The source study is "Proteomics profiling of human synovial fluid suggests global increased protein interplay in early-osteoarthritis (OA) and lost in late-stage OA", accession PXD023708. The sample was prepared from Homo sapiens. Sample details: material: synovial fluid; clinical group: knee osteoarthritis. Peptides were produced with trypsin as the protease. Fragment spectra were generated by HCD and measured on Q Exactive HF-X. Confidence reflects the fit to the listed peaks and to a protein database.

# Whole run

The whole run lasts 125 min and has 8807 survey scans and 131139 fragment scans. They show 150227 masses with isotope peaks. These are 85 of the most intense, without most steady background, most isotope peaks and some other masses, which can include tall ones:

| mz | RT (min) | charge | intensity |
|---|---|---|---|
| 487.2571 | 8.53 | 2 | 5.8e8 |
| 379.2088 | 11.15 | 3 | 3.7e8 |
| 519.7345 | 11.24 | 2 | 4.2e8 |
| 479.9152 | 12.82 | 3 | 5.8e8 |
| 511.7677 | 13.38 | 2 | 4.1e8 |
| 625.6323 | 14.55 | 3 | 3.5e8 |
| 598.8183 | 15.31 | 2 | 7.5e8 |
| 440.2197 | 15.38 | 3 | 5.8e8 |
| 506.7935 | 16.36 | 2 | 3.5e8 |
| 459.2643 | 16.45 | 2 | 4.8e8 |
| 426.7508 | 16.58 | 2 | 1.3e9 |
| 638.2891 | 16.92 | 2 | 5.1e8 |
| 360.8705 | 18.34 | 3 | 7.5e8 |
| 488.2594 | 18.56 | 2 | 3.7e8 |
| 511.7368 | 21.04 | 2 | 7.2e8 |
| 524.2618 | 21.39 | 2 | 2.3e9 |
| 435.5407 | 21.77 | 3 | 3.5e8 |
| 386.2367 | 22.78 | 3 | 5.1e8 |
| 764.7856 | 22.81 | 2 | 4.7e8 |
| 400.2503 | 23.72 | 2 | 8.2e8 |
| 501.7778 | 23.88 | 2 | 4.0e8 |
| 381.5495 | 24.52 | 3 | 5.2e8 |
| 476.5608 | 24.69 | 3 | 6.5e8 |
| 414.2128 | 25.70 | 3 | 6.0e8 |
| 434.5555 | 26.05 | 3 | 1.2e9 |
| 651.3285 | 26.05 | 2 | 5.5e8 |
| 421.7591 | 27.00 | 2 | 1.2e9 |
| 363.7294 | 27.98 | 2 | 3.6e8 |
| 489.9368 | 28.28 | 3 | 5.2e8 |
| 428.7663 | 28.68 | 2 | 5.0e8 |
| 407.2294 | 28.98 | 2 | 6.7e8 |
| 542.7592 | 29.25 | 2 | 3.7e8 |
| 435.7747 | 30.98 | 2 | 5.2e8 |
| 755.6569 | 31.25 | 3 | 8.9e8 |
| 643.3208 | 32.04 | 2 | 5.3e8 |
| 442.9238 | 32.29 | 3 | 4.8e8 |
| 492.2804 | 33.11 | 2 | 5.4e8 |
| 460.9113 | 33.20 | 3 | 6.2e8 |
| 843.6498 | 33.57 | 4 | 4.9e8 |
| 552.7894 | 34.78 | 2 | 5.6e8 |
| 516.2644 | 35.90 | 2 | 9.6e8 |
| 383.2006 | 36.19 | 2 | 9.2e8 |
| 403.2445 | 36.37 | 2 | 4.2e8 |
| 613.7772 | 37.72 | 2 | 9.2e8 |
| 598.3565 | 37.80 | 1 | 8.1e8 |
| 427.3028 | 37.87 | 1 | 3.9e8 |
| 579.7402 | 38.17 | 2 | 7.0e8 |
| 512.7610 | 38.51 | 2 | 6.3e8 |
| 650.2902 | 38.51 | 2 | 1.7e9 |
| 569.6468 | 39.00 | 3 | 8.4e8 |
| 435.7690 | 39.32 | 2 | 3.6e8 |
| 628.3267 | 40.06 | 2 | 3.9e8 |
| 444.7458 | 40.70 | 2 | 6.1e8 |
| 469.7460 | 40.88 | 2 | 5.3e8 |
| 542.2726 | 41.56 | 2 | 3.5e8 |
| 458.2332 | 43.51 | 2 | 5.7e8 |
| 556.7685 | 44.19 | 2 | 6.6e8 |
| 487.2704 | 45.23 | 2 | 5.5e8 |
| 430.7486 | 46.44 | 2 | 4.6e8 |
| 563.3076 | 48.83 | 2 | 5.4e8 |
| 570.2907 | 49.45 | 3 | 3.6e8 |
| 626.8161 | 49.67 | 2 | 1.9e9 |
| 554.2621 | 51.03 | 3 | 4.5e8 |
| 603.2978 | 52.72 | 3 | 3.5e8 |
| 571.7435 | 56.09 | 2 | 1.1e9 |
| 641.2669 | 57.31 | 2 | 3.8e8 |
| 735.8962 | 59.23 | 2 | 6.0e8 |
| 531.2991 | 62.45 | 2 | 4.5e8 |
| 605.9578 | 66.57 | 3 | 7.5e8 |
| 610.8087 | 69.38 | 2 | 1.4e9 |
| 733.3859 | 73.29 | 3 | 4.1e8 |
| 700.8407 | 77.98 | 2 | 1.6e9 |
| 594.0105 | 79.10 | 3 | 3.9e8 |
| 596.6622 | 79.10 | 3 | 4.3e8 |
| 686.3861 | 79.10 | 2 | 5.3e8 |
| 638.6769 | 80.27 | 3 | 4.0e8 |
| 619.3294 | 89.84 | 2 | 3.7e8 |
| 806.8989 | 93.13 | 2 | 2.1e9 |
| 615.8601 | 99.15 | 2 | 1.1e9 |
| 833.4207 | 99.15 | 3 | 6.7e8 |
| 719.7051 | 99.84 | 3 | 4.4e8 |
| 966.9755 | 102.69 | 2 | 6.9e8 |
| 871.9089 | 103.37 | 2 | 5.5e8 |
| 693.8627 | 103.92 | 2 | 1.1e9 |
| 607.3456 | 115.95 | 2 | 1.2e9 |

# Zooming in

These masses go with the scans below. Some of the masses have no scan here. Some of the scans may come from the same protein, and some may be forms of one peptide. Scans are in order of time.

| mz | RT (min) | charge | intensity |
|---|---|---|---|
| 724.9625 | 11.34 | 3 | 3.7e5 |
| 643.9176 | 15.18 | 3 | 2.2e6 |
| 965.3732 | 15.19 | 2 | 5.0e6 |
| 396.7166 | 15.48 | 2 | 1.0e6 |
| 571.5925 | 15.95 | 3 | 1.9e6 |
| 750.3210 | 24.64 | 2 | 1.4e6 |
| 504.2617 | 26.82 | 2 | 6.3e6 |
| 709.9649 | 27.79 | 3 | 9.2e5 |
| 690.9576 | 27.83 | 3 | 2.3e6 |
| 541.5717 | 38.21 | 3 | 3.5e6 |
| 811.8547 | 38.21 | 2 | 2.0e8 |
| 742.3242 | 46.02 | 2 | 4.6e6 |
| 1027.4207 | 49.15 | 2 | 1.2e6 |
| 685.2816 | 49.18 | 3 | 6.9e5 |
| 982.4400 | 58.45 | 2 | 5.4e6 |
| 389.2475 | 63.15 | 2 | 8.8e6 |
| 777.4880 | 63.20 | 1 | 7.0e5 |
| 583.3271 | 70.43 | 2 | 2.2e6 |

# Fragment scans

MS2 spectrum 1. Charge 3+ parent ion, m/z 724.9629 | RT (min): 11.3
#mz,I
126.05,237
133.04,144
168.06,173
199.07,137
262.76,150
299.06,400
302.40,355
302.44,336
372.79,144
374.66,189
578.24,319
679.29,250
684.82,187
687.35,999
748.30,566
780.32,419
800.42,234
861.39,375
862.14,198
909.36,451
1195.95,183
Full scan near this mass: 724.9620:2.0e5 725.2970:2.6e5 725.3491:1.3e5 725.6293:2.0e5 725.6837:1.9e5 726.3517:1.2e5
Interpreted peaks: 578.24 y4; 679.29 y5; 780.32 y6; 909.36 y7; 748.30 b6; 374.66 b6++; 861.39 b7; 133.04 immonium C(cam)
Peptide: SRTC(+57.02)QDINEC(+57.02)ETTNEC(+57.02)R
Posterior probability: 90%
Source protein: EGF-containing fibulin-like extracellular matrix protein 1 (EFEMP1, Q12805)

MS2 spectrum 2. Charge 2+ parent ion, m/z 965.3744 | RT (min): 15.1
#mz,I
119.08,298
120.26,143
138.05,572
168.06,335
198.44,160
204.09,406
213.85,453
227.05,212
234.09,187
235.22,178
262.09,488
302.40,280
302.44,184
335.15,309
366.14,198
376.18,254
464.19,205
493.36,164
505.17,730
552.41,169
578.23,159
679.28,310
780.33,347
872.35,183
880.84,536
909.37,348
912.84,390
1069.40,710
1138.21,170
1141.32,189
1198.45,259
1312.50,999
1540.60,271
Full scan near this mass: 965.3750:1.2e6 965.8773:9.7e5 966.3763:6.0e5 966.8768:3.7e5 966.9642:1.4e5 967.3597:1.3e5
Compared with scan 1, this peptide measures about 243.13 Da lighter. Recurring here: that scan's y4, y5, y6 and y7. Shifted by that mass: that scan's b6 to 505.17 (b4 here).
Interpreted peaks: 335.15 y2; 464.19 y3; 578.23 y4; 679.28 y5; 780.33 y6; 909.37 y7; 1069.40 y8; 1198.45 y9; 1312.50 y10; 1540.60 y12; 262.09 b2; 505.17 b4; 234.09 a2
Peptide: TC(+57.02)QDINEC(+57.02)ETTNEC(+57.02)R
Posterior probability: 99%
Source protein: EGF-containing fibulin-like extracellular matrix protein 1 (EFEMP1, Q12805)

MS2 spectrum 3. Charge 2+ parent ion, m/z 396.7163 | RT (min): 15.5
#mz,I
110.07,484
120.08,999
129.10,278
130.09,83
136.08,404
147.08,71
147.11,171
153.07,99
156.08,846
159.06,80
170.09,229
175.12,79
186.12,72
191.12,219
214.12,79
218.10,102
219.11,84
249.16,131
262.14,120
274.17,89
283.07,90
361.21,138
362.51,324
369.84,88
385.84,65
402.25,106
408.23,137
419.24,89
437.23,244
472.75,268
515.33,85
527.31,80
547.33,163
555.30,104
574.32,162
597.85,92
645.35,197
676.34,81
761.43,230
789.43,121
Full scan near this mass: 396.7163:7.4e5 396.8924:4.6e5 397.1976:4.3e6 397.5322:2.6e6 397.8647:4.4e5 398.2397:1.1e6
Interpreted peaks: 147.11 y1; 262.14 y2; 361.21 y3; 574.32 y5; 645.35 y6; 219.11 b2; 129.10 y1-H2O; 130.09 y1-NH3; 191.12 a2; 120.08 immonium F
Peptide: FANVVDK
Posterior probability: 98%
Source protein: Afamin (AFM, P43652)

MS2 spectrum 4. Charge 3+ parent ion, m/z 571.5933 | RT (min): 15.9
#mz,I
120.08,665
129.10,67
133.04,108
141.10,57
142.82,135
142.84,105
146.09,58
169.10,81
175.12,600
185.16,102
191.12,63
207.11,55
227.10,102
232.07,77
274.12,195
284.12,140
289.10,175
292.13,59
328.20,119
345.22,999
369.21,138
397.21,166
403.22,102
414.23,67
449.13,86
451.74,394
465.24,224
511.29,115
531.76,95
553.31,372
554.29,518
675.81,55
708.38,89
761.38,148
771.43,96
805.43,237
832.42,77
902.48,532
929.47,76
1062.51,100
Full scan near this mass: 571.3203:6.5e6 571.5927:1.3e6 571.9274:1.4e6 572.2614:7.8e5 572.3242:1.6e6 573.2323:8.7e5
Interpreted peaks: 175.12 y1; 708.38 y5; 805.43 y6; 403.22 y6++; 902.48 y7; 451.74 y7++; 1062.51 y8; 531.76 y8++; 675.81 y10++; 292.13 b3; 274.12 b3-H2O; 232.07 int. AC(+57.02); 289.10 int. C(+57.02)Q; 449.13 int. C(+57.02)QC(+57.02); 120.08 immonium F; 133.04 immonium C(cam)
Peptide: GSFAC(+57.02)QC(+57.02)PPGYQK(+57.02)R
Posterior probability: 70%
Source protein: EGF-containing fibulin-like extracellular matrix protein 1 (EFEMP1, Q12805), if the peptide is right

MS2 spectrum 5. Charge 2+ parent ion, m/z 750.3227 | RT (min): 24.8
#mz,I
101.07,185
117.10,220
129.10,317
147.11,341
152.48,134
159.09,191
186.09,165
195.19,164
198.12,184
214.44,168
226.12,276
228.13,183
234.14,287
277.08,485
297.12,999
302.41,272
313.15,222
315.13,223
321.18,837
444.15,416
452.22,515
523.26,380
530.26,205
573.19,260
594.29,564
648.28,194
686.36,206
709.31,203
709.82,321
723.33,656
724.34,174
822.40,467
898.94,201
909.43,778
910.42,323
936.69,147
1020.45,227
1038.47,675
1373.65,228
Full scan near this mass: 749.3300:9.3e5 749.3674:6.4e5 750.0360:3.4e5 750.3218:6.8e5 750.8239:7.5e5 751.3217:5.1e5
Interpreted peaks: 147.11 y1; 234.14 y2; 321.18 y3; 452.22 y4; 523.26 y5; 594.29 y6; 723.33 y7; 822.40 y8; 909.43 y9; 1038.47 y10; 315.13 b3; 129.10 y1-H2O; 1020.45 y10-H2O; 648.28 y12-H2O++; 297.12 b3-H2O; 444.15 b4-H2O; 573.19 b5-H2O; 186.09 int. GQ; 277.08 int. M(+15.99)E; 101.07 immonium Q
Peptide: EGQM(+15.99)ESVEAAMSSK
Posterior probability: 99%
Source protein: Thyroxine-binding globulin (SERPINA7, P05543)

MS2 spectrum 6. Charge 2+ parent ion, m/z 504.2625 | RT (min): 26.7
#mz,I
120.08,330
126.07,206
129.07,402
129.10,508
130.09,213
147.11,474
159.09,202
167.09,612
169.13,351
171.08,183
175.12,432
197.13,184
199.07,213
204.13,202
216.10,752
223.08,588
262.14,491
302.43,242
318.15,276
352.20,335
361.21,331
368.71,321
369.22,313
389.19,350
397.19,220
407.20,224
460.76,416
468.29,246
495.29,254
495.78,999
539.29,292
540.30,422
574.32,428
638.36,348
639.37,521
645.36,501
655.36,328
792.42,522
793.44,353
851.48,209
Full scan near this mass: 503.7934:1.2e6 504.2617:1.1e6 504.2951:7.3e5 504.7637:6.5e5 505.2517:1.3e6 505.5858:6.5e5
Relative to scan 3, the neutral mass is about 215.09 Da heavier. The peaks in common include that scan's y1, y2, y3, y5 and y6.
Interpreted peaks: 147.11 y1; 262.14 y2; 361.21 y3; 574.32 y5; 645.36 y6; 792.42 y7; 216.10 b2; 129.10 y1-H2O; 130.09 y1-NH3; 199.07 b2-NH3; 120.08 immonium F
Peptide: TNFANVVDK
Posterior probability: 99%
Source protein: Afamin (AFM, P43652)

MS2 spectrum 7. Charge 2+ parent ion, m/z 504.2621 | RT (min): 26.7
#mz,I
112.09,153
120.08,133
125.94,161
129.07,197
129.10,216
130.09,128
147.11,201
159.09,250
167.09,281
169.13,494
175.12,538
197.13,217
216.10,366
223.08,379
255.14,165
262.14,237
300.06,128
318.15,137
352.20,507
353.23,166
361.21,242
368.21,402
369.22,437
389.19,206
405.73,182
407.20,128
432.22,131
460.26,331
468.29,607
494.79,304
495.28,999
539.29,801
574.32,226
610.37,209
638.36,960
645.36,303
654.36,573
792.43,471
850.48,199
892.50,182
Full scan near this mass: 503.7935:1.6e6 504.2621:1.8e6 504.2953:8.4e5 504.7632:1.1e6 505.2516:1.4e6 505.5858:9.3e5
The same precursor as scan 6 and at about the same time. Shared peaks include scan 6's b2, y1, y2, y3, y5, y6 and y7.
Interpreted peaks: 147.11 y1; 262.14 y2; 361.21 y3; 574.32 y5; 645.36 y6; 792.43 y7; 216.10 b2; 129.10 y1-H2O; 130.09 y1-NH3; 120.08 immonium F
Peptide: TNFANVVDK
Posterior probability: 99%
Source protein: Afamin (AFM, P43652)

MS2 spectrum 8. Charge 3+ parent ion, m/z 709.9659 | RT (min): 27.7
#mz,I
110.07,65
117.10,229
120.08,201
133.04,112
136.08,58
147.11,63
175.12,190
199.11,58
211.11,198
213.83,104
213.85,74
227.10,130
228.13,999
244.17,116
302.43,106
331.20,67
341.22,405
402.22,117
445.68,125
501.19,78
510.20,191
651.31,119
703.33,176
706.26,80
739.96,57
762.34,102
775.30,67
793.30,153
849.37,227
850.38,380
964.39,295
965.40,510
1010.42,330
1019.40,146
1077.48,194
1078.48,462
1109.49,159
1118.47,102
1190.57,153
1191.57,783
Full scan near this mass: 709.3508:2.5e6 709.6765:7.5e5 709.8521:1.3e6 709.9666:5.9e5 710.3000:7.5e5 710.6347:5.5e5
Interpreted peaks: 147.11 y1; 244.17 y2; 331.20 y3; 703.33 y6; 850.38 y7; 1010.42 y8; 1109.49 y9; 706.26 b5; 793.30 b6; 445.68 b7++; 1019.40 b8; 510.20 b8++; 1118.47 b9; 501.19 b8-H2O++; 133.04 a1; 120.08 immonium F
Peptide: C(+57.02)C(+57.02)K(+57.02)AESPEVC(+57.02)FNEESPK
Posterior probability: 65%
Other contenders: C(+57.02)C(+57.02)KAE(+57.02)SPEVC(+57.02)FNEESPK (5%)
Source protein: Afamin (AFM, P43652), if the peptide is right

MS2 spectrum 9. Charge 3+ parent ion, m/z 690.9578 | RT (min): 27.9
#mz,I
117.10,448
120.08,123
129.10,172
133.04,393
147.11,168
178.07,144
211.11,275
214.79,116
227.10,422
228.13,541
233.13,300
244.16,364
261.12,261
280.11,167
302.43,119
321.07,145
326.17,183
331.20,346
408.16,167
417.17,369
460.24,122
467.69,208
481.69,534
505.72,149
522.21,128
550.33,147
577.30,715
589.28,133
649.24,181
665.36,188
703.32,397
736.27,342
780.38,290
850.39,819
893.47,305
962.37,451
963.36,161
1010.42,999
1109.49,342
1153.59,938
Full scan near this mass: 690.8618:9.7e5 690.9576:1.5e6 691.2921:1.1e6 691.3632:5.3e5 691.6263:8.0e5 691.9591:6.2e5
Interpreted peaks: 147.11 y1; 244.16 y2; 331.20 y3; 460.24 y4; 589.28 y5; 703.32 y6; 850.39 y7; 1010.42 y8; 505.72 y8++; 1109.49 y9; 321.07 b2; 649.24 b5; 736.27 b6; 417.17 b7++; 962.37 b8; 481.69 b8++; 129.10 y1-H2O; 408.16 b7-H2O++; 522.21 b9-H2O++; 133.04 a1; 227.10 int. PE; 326.17 int. PEV; 120.08 immonium F
Peptide: C(+57.02)C(+57.02)KAESPEVC(+57.02)FNEESPK
Posterior probability: 99%
Source protein: Afamin (AFM, P43652)
Further peaks fit a co-eluting peptide: VQPYLDDFQKK, 2+, precursor 690.86. Ions: 228.13 b2; 550.33 y4; 665.36 y5; 780.38 y6; 893.47 y7; 1153.59 y9

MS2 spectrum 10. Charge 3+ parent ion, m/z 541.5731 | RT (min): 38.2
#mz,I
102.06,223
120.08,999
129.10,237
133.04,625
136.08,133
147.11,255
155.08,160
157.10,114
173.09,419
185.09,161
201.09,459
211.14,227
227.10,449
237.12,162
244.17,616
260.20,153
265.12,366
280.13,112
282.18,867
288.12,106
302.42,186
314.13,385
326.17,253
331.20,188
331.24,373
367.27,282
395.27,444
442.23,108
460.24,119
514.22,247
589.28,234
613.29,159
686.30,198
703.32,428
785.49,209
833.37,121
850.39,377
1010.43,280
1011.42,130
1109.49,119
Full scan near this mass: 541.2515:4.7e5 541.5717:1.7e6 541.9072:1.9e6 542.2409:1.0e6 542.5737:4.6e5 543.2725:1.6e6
Relative to scan 9, the neutral mass is about 448.15 Da lighter. The peaks in common include scan 9's y2, y3, y4, y5, y6, y7, y8 and y9. Moved by the same mass: that scan's b5 to 201.09 (b2 here), b6 to 288.12 (b3 here), b8 to 514.22 (b5 here).
Interpreted peaks: 147.11 y1; 244.17 y2; 331.20 y3; 460.24 y4; 589.28 y5; 703.32 y6; 850.39 y7; 1010.43 y8; 1109.49 y9; 201.09 b2; 288.12 b3; 514.22 b5; 613.29 b6; 129.10 y1-H2O; 157.10 y3-H2O++; 442.23 y4-H2O; 686.30 y6-NH3; 833.37 y7-NH3; 173.09 a2; 185.09 int. SP; 227.10 int. PE; 314.13 int. ESP; 326.17 int. PEV; 102.06 immonium E; 120.08 immonium F; 133.04 immonium C(cam)
Peptide: AESPEVC(+57.02)FNEESPK
Posterior probability: 99%
Source protein: Afamin (AFM, P43652)

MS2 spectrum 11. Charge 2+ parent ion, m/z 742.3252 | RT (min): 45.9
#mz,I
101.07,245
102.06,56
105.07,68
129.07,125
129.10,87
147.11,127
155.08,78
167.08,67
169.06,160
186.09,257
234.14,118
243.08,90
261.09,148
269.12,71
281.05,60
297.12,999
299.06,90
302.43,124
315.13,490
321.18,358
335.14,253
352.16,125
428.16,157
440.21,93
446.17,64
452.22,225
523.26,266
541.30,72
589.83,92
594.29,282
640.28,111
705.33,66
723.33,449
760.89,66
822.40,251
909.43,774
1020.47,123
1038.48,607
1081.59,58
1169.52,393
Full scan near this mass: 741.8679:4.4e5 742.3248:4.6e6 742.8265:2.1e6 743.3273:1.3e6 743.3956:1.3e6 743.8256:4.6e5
Against scan 5, this peptide measures about 16.00 Da lighter. Recurring here: that scan's y3, y4, y5, y6, y7, y8, y9 and y10.
Interpreted peaks: 147.11 y1; 234.14 y2; 321.18 y3; 452.22 y4; 523.26 y5; 594.29 y6; 723.33 y7; 822.40 y8; 909.43 y9; 1038.48 y10; 1169.52 y11; 315.13 b3; 446.17 b4; 129.10 y1-H2O; 705.33 y7-H2O; 1020.47 y10-H2O; 640.28 y12-H2O++; 169.06 b2-H2O; 297.12 b3-H2O; 428.16 b4-H2O; 102.06 a1; 186.09 int. GQ; 243.08 int. ME-H2O; 261.09 int. ME; 101.07 immonium Q
Peptide: EGQMESVEAAMSSK
Posterior probability: 99%
Source protein: Thyroxine-binding globulin (SERPINA7, P05543)

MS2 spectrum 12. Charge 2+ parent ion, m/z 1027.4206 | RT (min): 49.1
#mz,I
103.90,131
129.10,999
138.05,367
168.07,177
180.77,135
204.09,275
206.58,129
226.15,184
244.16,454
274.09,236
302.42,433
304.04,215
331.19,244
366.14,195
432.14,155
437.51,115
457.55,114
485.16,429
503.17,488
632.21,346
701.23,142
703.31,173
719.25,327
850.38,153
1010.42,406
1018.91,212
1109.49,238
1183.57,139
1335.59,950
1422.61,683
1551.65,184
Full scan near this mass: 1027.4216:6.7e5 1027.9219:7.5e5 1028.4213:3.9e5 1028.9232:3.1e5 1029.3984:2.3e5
Compared with scan 9, the neutral mass is about 17.02 Da lighter. Shared peaks include scan 9's y2, y3, y6, y7, y8 and y9. Shifted by that mass: that scan's b2 to 304.04, b5 to 632.21, b6 to 719.25.
Interpreted peaks: 244.16 y2; 331.19 y3; 703.31 y6; 850.38 y7; 1010.42 y8; 1109.49 y9; 1335.59 y11; 1422.61 y12; 1551.65 y13; 304.04 b2; 432.14 b3; 503.17 b4; 632.21 b5; 719.25 b6; 129.10 y1-H2O; 226.15 y2-H2O; 485.16 b4-H2O; 701.23 b6-H2O; 1018.91 parent-NH3++
Peptide: C(+39.99)C(+57.02)KAESPEVC(+57.02)FNEESPK
Posterior probability: 90%
Source protein: Afamin (AFM, P43652)

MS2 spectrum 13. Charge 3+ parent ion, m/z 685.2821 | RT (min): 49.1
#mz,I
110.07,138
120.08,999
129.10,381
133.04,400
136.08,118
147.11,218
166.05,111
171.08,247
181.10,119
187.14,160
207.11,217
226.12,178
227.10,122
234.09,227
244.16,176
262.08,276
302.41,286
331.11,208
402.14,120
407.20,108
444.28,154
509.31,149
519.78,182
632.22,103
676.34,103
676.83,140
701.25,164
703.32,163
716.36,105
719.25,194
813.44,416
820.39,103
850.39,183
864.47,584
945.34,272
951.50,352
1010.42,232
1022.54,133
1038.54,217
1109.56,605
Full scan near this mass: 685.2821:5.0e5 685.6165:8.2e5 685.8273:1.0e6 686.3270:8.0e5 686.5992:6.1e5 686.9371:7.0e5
The same neutral mass as scan 12, at another charge and at about the same time. Shared peaks include scan 12's b6, y2, y6, y7 and y8.
Interpreted peaks: 147.11 y1; 244.16 y2; 703.32 y6; 850.39 y7; 1010.42 y8; 719.25 b6; 945.34 b8; 129.10 y1-H2O; 120.08 immonium F; 133.04 immonium C(cam)
Peptide: C(+39.99)C(+57.02)KAESPEVC(+57.02)FNEESPK
Posterior probability: 70%
Source protein: Afamin (AFM, P43652), if the peptide is right

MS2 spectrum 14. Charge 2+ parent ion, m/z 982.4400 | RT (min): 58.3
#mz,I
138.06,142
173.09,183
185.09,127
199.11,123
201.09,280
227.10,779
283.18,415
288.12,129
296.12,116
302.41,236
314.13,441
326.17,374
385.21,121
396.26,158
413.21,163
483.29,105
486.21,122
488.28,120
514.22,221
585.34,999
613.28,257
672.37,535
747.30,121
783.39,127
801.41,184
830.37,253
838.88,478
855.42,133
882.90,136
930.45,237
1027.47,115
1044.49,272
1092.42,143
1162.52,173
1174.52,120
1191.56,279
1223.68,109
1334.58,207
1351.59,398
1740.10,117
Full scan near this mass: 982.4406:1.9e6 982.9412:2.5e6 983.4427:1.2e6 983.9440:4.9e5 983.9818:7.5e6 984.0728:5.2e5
Compared with scan 10, the neutral mass is about 341.17 Da heavier. Recurring here: that scan's b2, b3, b5 and b6. Moved by the same mass: that scan's y1 to 488.28 (y4 here), y2 to 585.34 (y5 here), y3 to 672.37 (y6 here), y4 to 801.41 (y7 here), y5 to 930.45 (y8 here).
Interpreted peaks: 488.28 y4; 585.34 y5; 672.37 y6; 801.41 y7; 930.45 y8; 1044.49 y9; 1191.56 y10; 1351.59 y11; 838.88 y14++; 201.09 b2; 288.12 b3; 514.22 b5; 613.28 b6; 1027.47 y9-NH3; 1334.58 y11-NH3; 830.37 y14-NH3++; 173.09 a2; 185.09 int. SP; 199.11 int. PE-CO; 227.10 int. PE; 283.18 int. PK(+57.02); 296.12 int. ESP-H2O; 314.13 int. ESP; 326.17 int. PEV; 396.26 int. PK(+57.02)I; 413.21 int. SPEV; 483.29 int. SPK(+57.02)I
Peptide: AESPEVC(+57.02)FNEESPK(+57.02)IGN
Posterior probability: 70%
Source protein: Afamin (AFM, P43652), if the peptide is right

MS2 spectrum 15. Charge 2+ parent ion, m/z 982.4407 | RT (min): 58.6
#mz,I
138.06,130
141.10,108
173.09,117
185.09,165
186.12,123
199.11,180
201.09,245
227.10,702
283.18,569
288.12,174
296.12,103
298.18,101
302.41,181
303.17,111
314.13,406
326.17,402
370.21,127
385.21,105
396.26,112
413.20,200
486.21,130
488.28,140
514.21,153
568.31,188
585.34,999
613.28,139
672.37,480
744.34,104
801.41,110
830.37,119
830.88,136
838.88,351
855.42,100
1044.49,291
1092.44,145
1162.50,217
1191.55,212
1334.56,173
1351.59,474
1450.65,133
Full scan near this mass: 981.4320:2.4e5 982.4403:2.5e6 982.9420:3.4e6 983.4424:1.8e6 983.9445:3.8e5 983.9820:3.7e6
Against scan 10, this peptide measures about 341.17 Da heavier. Shared peaks include scan 10's b2, b3, b5 and b6. Shifted by that mass: scan 10's y1 to 488.28 (y4 here), y2 to 585.34 (y5 here), y3 to 672.37 (y6 here), y4 to 801.41 (y7 here), y6 to 1044.49 (y9 here).
Interpreted peaks: 303.17 y3; 488.28 y4; 585.34 y5; 672.37 y6; 801.41 y7; 1044.49 y9; 1191.55 y10; 1351.59 y11; 1450.65 y12; 838.88 y14++; 201.09 b2; 288.12 b3; 514.21 b5; 613.28 b6; 568.31 y5-NH3; 1334.56 y11-NH3; 830.37 y14-NH3++; 173.09 a2; 185.09 int. SP; 199.11 int. PE-CO; 227.10 int. PE; 283.18 int. PK(+57.02); 296.12 int. ESP-H2O; 314.13 int. ESP; 326.17 int. PEV; 370.21 int. SPK(+57.02); 396.26 int. PK(+57.02)I; 413.20 int. SPEV; 830.88 y14-NH3++ isotope
Peptide: AESPEVC(+57.02)FNEESPK(+57.02)IGN
Posterior probability: 90%
Source protein: Afamin (AFM, P43652)

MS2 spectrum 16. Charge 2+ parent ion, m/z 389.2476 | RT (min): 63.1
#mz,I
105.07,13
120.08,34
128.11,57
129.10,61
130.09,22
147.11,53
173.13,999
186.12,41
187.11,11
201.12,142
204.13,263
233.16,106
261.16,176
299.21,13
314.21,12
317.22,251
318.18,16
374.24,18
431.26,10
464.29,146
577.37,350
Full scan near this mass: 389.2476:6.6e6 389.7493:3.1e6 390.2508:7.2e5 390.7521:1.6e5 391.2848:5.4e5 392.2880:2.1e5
Interpreted peaks: 147.11 y1; 204.13 y2; 317.22 y3; 464.29 y4; 577.37 y5; 201.12 b2; 314.21 b3; 129.10 y1-H2O; 130.09 y1-NH3; 186.12 y2-H2O; 187.11 y2-NH3; 299.21 y3-H2O; 173.13 a2; 233.16 int. LF-CO; 261.16 int. LF; 318.18 int. FLG; 374.24 int. ILF; 431.26 int. LFLG; 120.08 immonium F
Peptide: SILFLGK
Posterior probability: 85%
Source protein: Thyroxine-binding globulin (SERPINA7, P05543) (or a close relative)

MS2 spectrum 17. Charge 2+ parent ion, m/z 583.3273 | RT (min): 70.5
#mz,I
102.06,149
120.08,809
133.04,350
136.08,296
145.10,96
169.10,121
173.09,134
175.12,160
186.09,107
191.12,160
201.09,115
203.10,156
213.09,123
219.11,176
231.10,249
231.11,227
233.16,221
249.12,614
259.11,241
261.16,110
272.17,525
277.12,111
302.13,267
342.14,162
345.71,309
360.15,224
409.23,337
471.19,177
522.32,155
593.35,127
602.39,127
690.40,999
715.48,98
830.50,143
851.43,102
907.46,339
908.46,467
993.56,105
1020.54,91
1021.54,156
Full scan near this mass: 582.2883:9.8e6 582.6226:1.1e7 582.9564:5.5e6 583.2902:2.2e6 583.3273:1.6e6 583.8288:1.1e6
Interpreted peaks: 602.39 y6; 715.48 y7; 830.50 y8; 993.56 y9; 173.09 b2; 145.10 a2; 136.08 immonium Y
Peptide: ATYDLGATLLK
Posterior probability: 85%
Source protein: Thyroxine-binding globulin (SERPINA7, P05543)

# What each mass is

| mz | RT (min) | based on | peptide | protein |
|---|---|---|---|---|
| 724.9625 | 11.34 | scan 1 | SRTC(+57.02)QDINEC(+57.02)ETTNEC(+57.02)R | EFEMP1 |
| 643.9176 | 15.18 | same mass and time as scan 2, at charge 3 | TC(+57.02)QDINEC(+57.02)ETTNEC(+57.02)R | EFEMP1 |
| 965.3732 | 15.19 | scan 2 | TC(+57.02)QDINEC(+57.02)ETTNEC(+57.02)R | EFEMP1 |
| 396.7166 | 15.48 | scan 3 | FANVVDK | AFM |
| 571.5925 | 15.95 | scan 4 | GSFAC(+57.02)QC(+57.02)PPGYQK(+57.02)R (uncertain) | EFEMP1, if the peptide is right |
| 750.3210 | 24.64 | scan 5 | EGQM(+15.99)ESVEAAMSSK | SERPINA7 |
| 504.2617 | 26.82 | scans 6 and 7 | TNFANVVDK | AFM |
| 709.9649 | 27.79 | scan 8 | C(+57.02)C(+57.02)K(+57.02)AESPEVC(+57.02)FNEESPK (uncertain) | AFM, if the peptide is right |
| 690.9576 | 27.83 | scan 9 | C(+57.02)C(+57.02)KAESPEVC(+57.02)FNEESPK | AFM |
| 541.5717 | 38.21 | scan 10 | AESPEVC(+57.02)FNEESPK | AFM |
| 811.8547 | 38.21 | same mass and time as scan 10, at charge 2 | AESPEVC(+57.02)FNEESPK | AFM |
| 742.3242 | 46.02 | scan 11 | EGQMESVEAAMSSK | SERPINA7 |
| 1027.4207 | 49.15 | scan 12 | C(+39.99)C(+57.02)KAESPEVC(+57.02)FNEESPK | AFM |
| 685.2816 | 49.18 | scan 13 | C(+39.99)C(+57.02)KAESPEVC(+57.02)FNEESPK (uncertain) | AFM, if the peptide is right |
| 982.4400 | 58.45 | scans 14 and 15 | AESPEVC(+57.02)FNEESPK(+57.02)IGN | AFM |
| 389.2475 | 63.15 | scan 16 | SILFLGK | SERPINA7 (or a close relative) |
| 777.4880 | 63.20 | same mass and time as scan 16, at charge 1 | SILFLGK | SERPINA7 (or a close relative) |
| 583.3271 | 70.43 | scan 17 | ATYDLGATLLK | SERPINA7 |

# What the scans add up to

- Scans 1 and 2: 2 peptides of EGF-containing fibulin-like extracellular matrix protein 1 (EFEMP1, Q12805). These scans cover residues 329-345 of its 493 residues. Scan 4 may belong here too.
- Scans 3, 6, 7, 9, 10, 12 and 15: 5 peptides of Afamin (AFM, P43652). These scans cover residues 571-599 of its 599 residues. Scans 8, 13 and 14 may belong here too.
- Scans 5, 11, 16 and 17: 3 peptides of Thyroxine-binding globulin (SERPINA7, P05543). These scans cover residues 274-287, 312-322 and 402-408 of its 415 residues. 1 of the peptides could also come from a close relative.